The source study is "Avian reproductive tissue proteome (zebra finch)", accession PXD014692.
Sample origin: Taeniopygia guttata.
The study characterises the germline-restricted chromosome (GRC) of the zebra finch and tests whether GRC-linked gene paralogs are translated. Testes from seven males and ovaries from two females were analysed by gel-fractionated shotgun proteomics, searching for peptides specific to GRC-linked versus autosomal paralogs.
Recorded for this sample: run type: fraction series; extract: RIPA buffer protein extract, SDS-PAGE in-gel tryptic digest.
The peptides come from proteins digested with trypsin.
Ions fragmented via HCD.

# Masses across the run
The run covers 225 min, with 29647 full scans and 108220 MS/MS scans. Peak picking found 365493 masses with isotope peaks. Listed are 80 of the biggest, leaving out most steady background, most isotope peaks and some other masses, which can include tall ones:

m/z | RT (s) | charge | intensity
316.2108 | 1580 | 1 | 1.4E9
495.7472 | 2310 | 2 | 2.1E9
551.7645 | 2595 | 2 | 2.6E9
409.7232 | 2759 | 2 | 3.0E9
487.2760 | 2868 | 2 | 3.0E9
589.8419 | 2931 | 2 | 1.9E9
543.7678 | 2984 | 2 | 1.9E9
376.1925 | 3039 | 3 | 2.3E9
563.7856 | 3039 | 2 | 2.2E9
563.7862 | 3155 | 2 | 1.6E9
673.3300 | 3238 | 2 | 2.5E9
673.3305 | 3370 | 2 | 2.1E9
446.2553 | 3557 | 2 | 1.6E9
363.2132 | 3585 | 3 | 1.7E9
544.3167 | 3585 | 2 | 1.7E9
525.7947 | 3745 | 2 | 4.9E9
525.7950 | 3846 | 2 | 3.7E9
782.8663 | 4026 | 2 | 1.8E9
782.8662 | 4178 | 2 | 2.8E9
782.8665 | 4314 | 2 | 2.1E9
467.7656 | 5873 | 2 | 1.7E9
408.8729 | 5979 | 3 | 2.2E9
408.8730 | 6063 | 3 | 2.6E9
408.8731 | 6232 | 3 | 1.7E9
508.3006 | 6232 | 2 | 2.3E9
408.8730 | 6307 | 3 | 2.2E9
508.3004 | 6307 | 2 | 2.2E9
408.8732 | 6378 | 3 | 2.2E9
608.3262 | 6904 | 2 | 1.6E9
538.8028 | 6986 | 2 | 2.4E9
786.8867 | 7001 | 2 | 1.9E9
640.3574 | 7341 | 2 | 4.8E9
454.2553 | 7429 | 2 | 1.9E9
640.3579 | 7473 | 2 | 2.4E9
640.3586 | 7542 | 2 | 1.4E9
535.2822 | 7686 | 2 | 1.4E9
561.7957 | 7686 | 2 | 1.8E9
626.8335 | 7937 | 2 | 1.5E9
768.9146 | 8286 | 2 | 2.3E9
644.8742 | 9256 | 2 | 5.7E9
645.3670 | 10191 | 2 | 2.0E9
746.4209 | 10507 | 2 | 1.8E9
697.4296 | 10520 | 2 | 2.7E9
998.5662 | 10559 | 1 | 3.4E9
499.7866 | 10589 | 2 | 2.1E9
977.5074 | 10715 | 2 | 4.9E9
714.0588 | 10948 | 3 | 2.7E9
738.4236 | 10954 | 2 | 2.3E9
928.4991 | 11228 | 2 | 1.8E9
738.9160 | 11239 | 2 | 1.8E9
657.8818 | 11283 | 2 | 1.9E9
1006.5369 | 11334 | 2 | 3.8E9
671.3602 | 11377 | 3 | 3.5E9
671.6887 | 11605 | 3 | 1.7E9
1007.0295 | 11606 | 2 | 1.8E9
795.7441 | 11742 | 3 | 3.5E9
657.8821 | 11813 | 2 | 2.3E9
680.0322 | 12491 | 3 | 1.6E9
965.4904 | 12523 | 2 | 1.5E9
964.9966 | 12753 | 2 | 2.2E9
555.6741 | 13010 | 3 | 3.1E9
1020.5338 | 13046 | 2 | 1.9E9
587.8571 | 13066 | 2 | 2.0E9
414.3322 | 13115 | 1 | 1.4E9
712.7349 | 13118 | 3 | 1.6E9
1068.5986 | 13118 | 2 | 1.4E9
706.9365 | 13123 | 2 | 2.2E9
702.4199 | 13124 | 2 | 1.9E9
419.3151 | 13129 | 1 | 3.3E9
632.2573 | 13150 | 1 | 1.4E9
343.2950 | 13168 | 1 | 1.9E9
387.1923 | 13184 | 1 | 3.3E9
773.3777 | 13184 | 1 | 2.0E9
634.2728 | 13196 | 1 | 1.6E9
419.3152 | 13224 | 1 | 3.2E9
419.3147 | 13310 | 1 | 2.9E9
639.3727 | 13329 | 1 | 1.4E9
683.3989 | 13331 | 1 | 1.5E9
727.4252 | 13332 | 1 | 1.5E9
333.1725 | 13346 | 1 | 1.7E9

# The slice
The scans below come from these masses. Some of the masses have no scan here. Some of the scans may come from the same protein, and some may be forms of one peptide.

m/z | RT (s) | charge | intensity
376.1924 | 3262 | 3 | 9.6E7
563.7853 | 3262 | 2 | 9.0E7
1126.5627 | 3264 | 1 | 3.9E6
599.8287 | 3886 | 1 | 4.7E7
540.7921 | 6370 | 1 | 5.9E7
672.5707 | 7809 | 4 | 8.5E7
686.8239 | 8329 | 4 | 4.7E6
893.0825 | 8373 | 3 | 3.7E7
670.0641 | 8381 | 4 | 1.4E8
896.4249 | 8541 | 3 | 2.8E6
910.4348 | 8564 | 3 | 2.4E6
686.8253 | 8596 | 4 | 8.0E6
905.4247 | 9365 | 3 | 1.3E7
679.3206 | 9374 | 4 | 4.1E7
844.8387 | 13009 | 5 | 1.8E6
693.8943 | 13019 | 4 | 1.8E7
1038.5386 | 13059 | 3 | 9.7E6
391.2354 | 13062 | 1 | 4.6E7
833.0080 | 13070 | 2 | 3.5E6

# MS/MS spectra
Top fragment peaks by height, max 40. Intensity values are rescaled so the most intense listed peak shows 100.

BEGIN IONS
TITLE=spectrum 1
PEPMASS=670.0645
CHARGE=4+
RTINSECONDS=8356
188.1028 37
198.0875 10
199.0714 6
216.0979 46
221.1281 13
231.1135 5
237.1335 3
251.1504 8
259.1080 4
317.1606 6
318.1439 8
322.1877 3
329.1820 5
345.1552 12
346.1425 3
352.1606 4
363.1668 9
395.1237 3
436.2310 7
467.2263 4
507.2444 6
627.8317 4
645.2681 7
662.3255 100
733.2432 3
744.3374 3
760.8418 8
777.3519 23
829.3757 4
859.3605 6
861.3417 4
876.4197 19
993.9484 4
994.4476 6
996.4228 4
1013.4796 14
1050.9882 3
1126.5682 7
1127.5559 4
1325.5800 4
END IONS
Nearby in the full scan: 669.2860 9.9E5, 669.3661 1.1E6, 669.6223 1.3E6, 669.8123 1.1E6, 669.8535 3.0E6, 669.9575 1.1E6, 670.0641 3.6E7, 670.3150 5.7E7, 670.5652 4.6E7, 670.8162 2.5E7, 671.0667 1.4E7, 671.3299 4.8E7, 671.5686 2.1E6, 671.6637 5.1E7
Ion assignments: a2 188.10, b2-18 198.09, b2-17 199.07, b2 216.10, internal HV 237.13, internal LH 251.15, y2 322.19, internal SQL 329.18, b3-18 345.16, b3-17 346.14, internal HVD 352.16, b3 363.17, internal C[+47.9847]DK 395.12, y3 436.23, internal SELH 467.23, y8^2 507.24, y10^2 627.83, y5 662.33, y12^2 760.84, y6 777.35, y13^2 829.38, y7 876.42, y16^2 993.95, y16^2 M+1 994.45, y8 1013.48, y9 1126.57
Peptide candidates:
  NTFSQLSELHC[+47.9847]DKLHVDPENFR - 85%

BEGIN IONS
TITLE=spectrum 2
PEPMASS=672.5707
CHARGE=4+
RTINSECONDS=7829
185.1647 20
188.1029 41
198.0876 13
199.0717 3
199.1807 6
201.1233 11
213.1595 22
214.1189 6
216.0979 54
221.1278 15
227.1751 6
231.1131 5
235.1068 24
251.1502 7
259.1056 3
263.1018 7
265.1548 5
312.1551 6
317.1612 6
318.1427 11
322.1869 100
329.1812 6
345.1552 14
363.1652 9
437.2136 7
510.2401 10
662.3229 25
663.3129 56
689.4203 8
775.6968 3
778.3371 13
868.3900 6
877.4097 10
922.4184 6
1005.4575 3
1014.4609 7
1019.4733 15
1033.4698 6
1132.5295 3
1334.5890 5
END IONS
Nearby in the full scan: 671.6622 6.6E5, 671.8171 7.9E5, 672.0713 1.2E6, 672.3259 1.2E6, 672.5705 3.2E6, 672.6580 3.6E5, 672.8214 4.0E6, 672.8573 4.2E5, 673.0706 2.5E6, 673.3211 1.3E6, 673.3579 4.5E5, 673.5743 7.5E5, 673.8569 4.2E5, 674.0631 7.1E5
Against scan 1, the neutral mass is about 10.02 Da heavier. Shared peaks include that scan's b2, b3 and y2.
Ion assignments: a2 188.10, b2-18 198.09, b2-17 199.07, internal LS 201.12, b2 216.10, internal FS 235.11, internal LH 251.15, internal N[+0.9840]F 263.10, internal VDP 312.16, y2 322.19, internal SQL 329.18, b3-18 345.16, b3 363.17, y3 437.21, y5 663.31, y19^3 775.70, y6 778.34, y7 877.41, y8 1014.46
Peptide candidates:
  NTFSQLSELHC[+57.0215]DKLHVDPEN[+0.9840]FR - 90%

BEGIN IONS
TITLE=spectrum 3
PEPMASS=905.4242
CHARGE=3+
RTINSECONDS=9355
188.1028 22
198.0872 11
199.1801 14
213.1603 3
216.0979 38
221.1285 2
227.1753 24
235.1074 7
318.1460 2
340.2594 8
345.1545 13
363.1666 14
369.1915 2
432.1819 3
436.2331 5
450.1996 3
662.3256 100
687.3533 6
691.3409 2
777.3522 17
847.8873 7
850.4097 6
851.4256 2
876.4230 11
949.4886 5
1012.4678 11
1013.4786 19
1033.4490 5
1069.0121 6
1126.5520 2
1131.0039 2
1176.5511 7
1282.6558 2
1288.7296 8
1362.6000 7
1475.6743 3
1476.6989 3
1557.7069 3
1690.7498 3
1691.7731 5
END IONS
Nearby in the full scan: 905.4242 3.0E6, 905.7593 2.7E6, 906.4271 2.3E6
Compared with scan 1, this peptide measures about 37.02 Da heavier. Shared peaks include scan 1's b2, b3, y3, y5, y6, y7, y8 and y9. Moved by the same mass, divided by the ion's charge: scan 1's y13^2 to 847.89, y16^2 to 1012.47.
Ion assignments: a2 188.10, b2-18 198.09, b2 216.10, internal FS 235.11, b3-18 345.15, b3 363.17, y3 436.23, b4 450.20, y5 662.33, b6 691.34, y6 777.35, y13^2 847.89, y7 876.42, y16^2 1012.47, y8 1013.48, y17^2 1069.01, y9 1126.55, y19^2 1176.55, y10 1282.66, y12 1557.71
Peptide candidates:
  NTFSQLSELHC[+57.0215]DK[+27.9949]LHVDPENFR - 90%

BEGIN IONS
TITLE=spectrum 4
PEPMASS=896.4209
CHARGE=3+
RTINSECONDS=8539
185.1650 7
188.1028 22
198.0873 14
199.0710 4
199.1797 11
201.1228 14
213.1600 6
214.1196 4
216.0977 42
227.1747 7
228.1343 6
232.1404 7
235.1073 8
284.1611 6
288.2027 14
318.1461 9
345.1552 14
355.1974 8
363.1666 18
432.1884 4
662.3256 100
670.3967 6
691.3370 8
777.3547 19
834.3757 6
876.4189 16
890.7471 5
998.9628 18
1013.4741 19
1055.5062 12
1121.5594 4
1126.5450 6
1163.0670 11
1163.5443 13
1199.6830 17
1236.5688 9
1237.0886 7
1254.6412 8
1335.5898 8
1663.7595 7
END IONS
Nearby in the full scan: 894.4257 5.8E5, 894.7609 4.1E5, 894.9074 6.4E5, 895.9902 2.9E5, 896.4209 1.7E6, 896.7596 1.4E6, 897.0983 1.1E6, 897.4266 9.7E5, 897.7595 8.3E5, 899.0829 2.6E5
Ion assignments: no ion series assigned
Peptide candidates: unassigned

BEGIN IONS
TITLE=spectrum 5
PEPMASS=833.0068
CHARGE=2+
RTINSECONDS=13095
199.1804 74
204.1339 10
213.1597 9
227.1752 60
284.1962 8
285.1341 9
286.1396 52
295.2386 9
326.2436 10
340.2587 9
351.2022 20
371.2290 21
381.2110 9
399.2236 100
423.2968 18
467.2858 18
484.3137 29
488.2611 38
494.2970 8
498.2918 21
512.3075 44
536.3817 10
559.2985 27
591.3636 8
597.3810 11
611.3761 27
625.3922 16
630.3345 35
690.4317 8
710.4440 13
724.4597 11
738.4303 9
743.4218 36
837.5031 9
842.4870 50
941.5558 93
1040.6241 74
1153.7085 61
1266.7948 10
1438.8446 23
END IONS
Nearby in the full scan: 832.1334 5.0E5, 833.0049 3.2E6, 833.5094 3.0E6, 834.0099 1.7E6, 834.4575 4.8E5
Ion assignments: a2 199.18, y2 204.13, internal LV 213.16, b2 227.18, b3 284.20, internal HF 285.13, internal LGD 286.14, internal ILV 326.24, y3 351.20, a4 371.23, b4-18 381.21, b4 399.22, a5 484.31, y4 488.26, b5-18 494.30, b5 512.31, y5 559.30, b6 625.39, y6 630.33, b7 724.46, y7 743.42, y8 842.49, y9 941.56, y10 1040.62, y11 1153.71, y12 1266.79, y14 1438.84
Peptide candidates:
  LLGDILVVVLAAHFGK - 99%

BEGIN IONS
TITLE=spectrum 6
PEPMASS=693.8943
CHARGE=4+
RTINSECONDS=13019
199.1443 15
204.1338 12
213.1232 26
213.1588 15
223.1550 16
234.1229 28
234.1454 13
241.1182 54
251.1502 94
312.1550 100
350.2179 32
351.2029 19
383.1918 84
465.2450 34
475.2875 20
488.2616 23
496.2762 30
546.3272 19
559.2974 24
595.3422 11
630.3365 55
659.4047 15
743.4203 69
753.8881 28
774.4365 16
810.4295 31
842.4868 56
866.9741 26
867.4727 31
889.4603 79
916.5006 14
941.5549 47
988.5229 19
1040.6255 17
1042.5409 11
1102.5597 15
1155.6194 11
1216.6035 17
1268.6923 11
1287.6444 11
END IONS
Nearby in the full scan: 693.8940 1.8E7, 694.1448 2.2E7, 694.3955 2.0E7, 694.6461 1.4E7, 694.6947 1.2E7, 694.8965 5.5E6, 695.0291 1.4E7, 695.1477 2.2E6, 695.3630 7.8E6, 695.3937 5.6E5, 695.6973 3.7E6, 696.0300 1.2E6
Relative to scan 5, the neutral mass is about 1107.55 Da heavier. Recurring here: that scan's y3, y4, y5, y6, y7, y8, y9 and y10.
Ion assignments: internal VV 199.14, y2 204.13, internal LV 213.16, a2 223.16, b2 251.15, internal VDP 312.16, b3 350.22, y3 351.20, b4 465.25, y4 488.26, y5 559.30, y6 630.34, y7 743.42, b13^2 753.89, b14^2 810.43, y8 842.49, b15^2 866.97, b15^2 M+1 867.47, b16^2 916.50, y9 941.55, y10 1040.63
Peptide candidates:
  LHVDPENFRLLGDILVVVLAAHFGK - 99%

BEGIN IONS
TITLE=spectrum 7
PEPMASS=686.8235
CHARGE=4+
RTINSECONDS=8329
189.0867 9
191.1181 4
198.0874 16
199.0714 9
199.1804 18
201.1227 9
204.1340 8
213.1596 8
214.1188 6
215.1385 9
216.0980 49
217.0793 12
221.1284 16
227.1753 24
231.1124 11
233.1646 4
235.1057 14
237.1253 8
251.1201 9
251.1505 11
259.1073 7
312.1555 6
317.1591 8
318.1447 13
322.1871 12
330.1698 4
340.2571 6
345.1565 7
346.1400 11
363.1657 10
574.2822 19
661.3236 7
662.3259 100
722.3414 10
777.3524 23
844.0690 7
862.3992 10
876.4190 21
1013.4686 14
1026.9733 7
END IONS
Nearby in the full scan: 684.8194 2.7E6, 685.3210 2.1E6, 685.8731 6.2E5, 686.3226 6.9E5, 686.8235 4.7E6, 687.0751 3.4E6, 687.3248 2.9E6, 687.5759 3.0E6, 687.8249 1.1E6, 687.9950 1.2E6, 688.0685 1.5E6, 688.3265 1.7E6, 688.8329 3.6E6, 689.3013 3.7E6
Ion assignments: b2-18 198.09, b2-17 199.07, internal LS 201.12, b2 216.10, internal FS 235.11, internal LH 251.15, internal VDP 312.16, y2 322.19, b3-18 345.16, b3-17 346.14, b3 363.17, y5 662.33, y6 777.35, y7 876.42
Peptide candidates:
  NTFSQLSELHC[+57.0215]DK[+58.0055]LHVDPENFR - 35%

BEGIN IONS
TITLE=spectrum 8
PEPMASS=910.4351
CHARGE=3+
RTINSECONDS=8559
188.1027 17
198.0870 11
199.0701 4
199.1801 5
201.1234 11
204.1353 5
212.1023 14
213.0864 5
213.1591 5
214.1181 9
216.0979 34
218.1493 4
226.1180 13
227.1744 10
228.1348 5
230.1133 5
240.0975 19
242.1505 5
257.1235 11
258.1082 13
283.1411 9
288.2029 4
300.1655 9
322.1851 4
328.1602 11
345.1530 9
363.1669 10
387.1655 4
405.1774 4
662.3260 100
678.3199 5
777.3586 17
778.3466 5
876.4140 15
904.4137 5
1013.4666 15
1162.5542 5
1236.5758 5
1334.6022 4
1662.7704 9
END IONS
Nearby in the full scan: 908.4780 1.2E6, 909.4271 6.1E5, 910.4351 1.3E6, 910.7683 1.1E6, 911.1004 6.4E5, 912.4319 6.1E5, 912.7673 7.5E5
Ion assignments: no ion series assigned
Peptide candidates: no peptide assigned

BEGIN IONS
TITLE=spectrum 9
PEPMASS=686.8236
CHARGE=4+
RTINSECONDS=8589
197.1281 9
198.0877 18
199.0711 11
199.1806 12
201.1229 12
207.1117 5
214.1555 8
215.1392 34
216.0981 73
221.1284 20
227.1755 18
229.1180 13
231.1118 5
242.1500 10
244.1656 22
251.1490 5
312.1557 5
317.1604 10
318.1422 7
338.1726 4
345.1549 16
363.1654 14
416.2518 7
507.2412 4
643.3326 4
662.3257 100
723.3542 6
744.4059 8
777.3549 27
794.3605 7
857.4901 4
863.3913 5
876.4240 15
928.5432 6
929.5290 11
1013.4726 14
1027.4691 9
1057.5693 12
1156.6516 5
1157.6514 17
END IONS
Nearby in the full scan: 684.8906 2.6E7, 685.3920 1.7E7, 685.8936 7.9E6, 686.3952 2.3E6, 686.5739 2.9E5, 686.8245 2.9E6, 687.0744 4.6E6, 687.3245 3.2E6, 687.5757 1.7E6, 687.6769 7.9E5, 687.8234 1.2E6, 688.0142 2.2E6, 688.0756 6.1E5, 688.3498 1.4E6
Ion assignments: b2-18 198.09, b2-17 199.07, internal LS 201.12, internal QL-28 214.16, b2 216.10, internal QL 242.15, internal LH 251.15, internal VDP 312.16, b3-18 345.15, b3 363.17, y8^2 507.24, y5 662.33, y6 777.35, y12^2 794.36, y7 876.42, y8 1013.47, y16^2 1027.47
Peptide candidates:
  NTFSQLSELHC[+57.0215]DK[+58.0055]LHVDPENFR - 40%

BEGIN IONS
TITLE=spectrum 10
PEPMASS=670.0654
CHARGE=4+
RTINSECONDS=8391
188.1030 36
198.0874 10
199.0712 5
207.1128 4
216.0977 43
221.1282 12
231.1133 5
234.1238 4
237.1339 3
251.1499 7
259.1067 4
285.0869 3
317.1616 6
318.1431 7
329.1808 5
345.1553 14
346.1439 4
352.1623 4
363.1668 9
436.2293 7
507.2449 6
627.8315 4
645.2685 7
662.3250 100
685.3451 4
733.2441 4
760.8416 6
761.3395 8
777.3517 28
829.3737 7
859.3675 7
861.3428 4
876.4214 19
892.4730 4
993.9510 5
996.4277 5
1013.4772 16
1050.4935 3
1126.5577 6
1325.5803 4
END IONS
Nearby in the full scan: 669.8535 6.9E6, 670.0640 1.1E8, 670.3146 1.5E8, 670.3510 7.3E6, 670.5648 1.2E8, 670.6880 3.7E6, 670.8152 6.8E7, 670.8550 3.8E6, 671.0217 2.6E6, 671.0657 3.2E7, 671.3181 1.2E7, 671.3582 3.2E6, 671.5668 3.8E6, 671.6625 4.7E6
The same precursor as scan 1. Recurring here: that scan's y7, y8, y8^2, y9, y10^2, y12^2, y13^2 and y16^2.
Ion assignments: a2 188.10, b2-18 198.09, b2-17 199.07, b2 216.10, internal HV 237.13, internal LH 251.15, internal SQL 329.18, b3-18 345.16, internal HVD 352.16, b3 363.17, y3 436.23, y8^2 507.24, y10^2 627.83, y5 662.33, y11^2 685.35, y12^2 760.84, b7-17 761.34, y6 777.35, y13^2 829.37, y7 876.42, y16^2 993.95, y8 1013.48, y17^2 1050.49, y9 1126.56
Peptide candidates:
  NTFSQLSELHC[+47.9847]DKLHVDPENFR - 90%

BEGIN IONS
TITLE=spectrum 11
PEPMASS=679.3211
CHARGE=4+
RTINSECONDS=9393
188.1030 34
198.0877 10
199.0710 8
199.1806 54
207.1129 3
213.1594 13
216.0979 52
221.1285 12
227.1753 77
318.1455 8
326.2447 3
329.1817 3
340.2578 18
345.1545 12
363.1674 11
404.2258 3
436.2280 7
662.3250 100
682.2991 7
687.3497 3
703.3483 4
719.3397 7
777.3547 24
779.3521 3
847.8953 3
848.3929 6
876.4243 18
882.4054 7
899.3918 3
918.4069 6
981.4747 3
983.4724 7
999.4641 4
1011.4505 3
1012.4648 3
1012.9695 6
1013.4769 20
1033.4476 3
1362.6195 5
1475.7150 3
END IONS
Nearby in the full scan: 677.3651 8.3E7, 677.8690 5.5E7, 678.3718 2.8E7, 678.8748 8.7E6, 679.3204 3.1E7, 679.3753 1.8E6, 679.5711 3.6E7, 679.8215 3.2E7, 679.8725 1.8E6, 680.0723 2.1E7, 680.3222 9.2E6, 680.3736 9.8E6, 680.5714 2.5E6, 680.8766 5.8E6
Ion assignments: a2 188.10, b2-18 198.09, b2-17 199.07, b2 216.10, internal SQL 329.18, b3-18 345.15, b3 363.17, y3 436.23, y5 662.33, y6 777.35, y12^2 779.35, y13^2 847.90, y13^2 M+1 848.39, y7 876.42, y16^2 1012.46, y16^2 M+1 1012.97, y8 1013.48
Peptide candidates:
  NTFSQLSELHC[+57.0215]DK[+27.9949]LHVDPENFR - 35%

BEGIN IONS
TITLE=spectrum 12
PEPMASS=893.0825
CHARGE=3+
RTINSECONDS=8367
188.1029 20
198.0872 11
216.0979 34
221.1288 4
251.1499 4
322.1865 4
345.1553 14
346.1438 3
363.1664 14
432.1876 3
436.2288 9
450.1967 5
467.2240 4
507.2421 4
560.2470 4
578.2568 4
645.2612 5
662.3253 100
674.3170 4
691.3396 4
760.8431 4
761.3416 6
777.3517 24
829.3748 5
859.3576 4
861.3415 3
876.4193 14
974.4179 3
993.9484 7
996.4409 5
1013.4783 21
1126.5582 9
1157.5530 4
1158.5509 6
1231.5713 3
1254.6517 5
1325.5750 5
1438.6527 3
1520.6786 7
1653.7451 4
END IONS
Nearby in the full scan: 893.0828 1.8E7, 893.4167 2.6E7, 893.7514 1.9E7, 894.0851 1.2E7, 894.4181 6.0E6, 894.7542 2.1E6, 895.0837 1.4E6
The same neutral mass as scan 1, in a different charge state and at about the same time. Recurring here: scan 1's y6, y7, y8, y8^2, y9, y12^2, y13^2 and y16^2.
Ion assignments: a2 188.10, b2-18 198.09, b2 216.10, internal LH 251.15, y2 322.19, b3-18 345.16, b3 363.17, b4-18 432.19, y3 436.23, b4 450.20, internal SELH 467.22, y8^2 507.24, b5-18 560.25, b5 578.26, y5 662.33, b6-17 674.32, b6 691.34, y12^2 760.84, b7-17 761.34, y6 777.35, y13^2 829.37, y7 876.42, y16^2 993.95, y8 1013.48, y9 1126.56, b10 1157.55, y20^2 1231.57, y10 1254.65, y12 1520.68
Peptide candidates:
  NTFSQLSELHC[+47.9847]DKLHVDPENFR - 85%

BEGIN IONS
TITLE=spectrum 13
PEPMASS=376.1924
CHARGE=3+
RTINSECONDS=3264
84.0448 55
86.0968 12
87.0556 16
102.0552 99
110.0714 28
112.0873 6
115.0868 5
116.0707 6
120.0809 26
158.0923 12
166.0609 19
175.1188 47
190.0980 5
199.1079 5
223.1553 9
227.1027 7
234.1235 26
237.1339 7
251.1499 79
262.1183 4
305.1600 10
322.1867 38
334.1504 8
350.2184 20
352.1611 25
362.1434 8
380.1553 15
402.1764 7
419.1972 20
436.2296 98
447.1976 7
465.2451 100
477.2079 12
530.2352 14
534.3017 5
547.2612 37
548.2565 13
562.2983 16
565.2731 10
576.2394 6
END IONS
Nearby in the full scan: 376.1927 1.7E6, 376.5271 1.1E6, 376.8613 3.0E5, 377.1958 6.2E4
Compared with scan 6, the neutral mass is about 1645.99 Da lighter. The peaks in common include that scan's b2, b3 and b4.
Ion assignments: imm E-18 84.04, imm L/I 86.10, imm N 87.06, imm E 102.06, imm H 110.07, imm R-17 112.09, imm F 120.08, y1-17 158.09, y1 175.12, internal PE-28 199.11, a2 223.16, internal PE 227.10, internal NF-28 234.12, internal HV 237.13, b2 251.15, internal NF 262.12, y2-17 305.16, y2 322.19, b3 350.22, internal HVD 352.16, y3 436.23, b4 465.25, a5 534.30, y4-18 547.26, b5 562.30, y4 565.27
Peptide candidates:
  LHVDPENFR - 99%

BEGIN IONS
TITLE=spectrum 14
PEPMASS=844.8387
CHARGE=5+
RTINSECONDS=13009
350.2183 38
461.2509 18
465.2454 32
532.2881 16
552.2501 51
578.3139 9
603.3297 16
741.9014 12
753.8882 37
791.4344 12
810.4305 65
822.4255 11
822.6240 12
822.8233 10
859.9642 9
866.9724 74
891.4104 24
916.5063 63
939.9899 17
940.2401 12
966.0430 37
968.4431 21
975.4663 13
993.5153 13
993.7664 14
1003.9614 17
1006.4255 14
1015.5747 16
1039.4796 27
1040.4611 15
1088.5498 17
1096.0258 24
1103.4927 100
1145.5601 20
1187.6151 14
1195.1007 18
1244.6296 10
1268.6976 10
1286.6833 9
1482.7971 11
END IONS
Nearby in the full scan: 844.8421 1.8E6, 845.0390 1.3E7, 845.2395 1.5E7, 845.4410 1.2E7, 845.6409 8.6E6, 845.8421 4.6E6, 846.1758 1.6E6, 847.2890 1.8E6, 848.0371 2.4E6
Compared with scan 6, the neutral mass is about 1447.61 Da heavier. The peaks in common include scan 6's b3, b4, b13^2, b14^2, b15^2 and b16^2.
Ion assignments: b3 350.22, y3 461.25, b4 465.25, y4 532.29, y9^2 552.25, b15^3 578.31, y5 603.33, b13^2 753.89, b14^2 810.43, b15^2 866.97, y7 891.41, b16^2 916.51, b17^2 966.04, y16^2 968.44, y17^2 1003.96, b18^2 1015.57, y18^2 1039.48, y19^2 1096.03, y9 1103.49, y20^2 1145.56, y21^2 1195.10, y22^2 1244.63
Peptide candidates:
  LHVDPENFRLLGDILVVVLAAHFGKDFTPDC[+57.0215]QAAWQK - 90%

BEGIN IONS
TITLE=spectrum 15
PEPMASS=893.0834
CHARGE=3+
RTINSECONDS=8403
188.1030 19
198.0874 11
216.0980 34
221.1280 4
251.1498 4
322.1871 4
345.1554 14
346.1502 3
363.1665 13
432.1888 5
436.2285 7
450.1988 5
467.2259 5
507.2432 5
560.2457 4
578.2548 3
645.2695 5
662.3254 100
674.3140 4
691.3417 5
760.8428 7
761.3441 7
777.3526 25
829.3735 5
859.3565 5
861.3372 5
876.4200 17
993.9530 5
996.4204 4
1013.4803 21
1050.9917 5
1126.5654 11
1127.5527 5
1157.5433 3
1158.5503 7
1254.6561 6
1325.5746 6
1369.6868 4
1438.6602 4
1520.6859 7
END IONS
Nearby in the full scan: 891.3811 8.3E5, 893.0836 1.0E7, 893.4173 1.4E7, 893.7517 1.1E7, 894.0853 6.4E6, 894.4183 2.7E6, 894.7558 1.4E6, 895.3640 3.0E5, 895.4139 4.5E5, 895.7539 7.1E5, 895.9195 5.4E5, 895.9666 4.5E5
The same neutral mass as scan 1, at another charge. Recurring here: that scan's y6, y7, y8, y8^2, y9, y12^2, y13^2 and y16^2.
Ion assignments: a2 188.10, b2-18 198.09, b2 216.10, internal LH 251.15, y2 322.19, b3-18 345.16, b3 363.17, b4-18 432.19, y3 436.23, b4 450.20, internal SELH 467.23, y8^2 507.24, b5-18 560.25, b5 578.25, y5 662.33, b6-17 674.31, b6 691.34, y12^2 760.84, b7-17 761.34, y6 777.35, y13^2 829.37, y7 876.42, y16^2 993.95, y8 1013.48, y9 1126.57, y10 1254.66, y11 1369.69, y12 1520.69
Peptide candidates:
  NTFSQLSELHC[+47.9847]DKLHVDPENFR - 90%

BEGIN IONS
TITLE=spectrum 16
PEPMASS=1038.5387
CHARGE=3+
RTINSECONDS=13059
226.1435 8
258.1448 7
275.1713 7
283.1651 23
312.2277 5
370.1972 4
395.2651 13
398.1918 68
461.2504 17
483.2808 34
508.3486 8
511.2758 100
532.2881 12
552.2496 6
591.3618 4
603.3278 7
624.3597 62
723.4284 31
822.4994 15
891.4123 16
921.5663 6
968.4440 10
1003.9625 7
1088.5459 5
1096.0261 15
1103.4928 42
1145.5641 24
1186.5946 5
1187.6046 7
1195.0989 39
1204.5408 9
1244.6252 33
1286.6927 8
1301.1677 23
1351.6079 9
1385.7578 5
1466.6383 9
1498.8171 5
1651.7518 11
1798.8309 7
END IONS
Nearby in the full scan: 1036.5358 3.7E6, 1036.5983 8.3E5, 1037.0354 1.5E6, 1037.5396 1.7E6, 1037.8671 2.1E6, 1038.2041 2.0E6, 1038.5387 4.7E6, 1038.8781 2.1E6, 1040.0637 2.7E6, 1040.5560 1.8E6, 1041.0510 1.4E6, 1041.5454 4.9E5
Ion assignments: y2-17 258.14, y2 275.17, internal LVV 312.23, y3 461.25, y4 532.29, y9^2 552.25, y5 603.33, y7 891.41, y16^2 968.44, y17^2 1003.96, y19^2 1096.03, y9 1103.49, y20^2 1145.56, y21^2 1195.10, y10 1204.54, y22^2 1244.63, y23^2 1301.17, y11 1351.61, y12 1466.64, y14 1651.75, y15 1798.83
Peptide candidates:
  LLGDILVVVLAAHFGKDFTPDC[+57.0215]QAAWQK picked at isotope +1 - 90%

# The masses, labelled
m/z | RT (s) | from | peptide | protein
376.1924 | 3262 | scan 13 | LHVDPENFR | Hemoglobin subunit beta (B5G106) (or a close relative)
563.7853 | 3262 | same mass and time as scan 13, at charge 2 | LHVDPENFR | Hemoglobin subunit beta (B5G106) (or a close relative)
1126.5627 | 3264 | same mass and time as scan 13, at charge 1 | LHVDPENFR | Hemoglobin subunit beta (B5G106) (or a close relative)
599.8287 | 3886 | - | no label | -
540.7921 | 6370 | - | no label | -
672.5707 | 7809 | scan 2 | NTFSQLSELHC[+57.0215]DKLHVDPEN[+0.9840]FR | Hemoglobin subunit beta (B5G106) (or a close relative)
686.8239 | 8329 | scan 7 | NTFSQLSELHC[+57.0215]DK[+58.0055]LHVDPENFR (only a guess) | Hemoglobin subunit beta (B5G106) (or a close relative), if the peptide is right
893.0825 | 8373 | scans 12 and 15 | NTFSQLSELHC[+47.9847]DKLHVDPENFR | Hemoglobin subunit beta (B5G106) (or a close relative)
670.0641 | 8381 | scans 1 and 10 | NTFSQLSELHC[+47.9847]DKLHVDPENFR | Hemoglobin subunit beta (B5G106) (or a close relative)
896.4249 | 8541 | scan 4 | no label | -
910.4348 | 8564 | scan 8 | no label | -
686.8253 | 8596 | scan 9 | NTFSQLSELHC[+57.0215]DK[+58.0055]LHVDPENFR (only a guess) | Hemoglobin subunit beta (B5G106) (or a close relative), if the peptide is right
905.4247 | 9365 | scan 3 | NTFSQLSELHC[+57.0215]DK[+27.9949]LHVDPENFR | Hemoglobin subunit beta (B5G106) (or a close relative)
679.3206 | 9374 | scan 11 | NTFSQLSELHC[+57.0215]DK[+27.9949]LHVDPENFR (only a guess) | Hemoglobin subunit beta (B5G106) (or a close relative), if the peptide is right
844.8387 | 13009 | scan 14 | LHVDPENFRLLGDILVVVLAAHFGKDFTPDC[+57.0215]QAAWQK | Hemoglobin subunit beta (B5G106) (or a close relative)
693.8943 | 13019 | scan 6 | LHVDPENFRLLGDILVVVLAAHFGK | Hemoglobin subunit beta (B5G106) (or a close relative)
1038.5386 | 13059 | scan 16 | LLGDILVVVLAAHFGKDFTPDC[+57.0215]QAAWQK picked at isotope +1 | Hemoglobin subunit beta (B5G106) (or a close relative)
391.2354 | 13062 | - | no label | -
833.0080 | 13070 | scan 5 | LLGDILVVVLAAHFGK | Hemoglobin subunit beta (B5G106) (or a close relative)

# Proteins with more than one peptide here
- Scans 1, 2, 3, 5, 6, 10, 12, 13, 14, 15 and 16: 6 peptides of Hemoglobin subunit beta (B5G106). These scans cover residues 84-133 of its 147 residues. Scans 7, 9 and 11 may belong here too.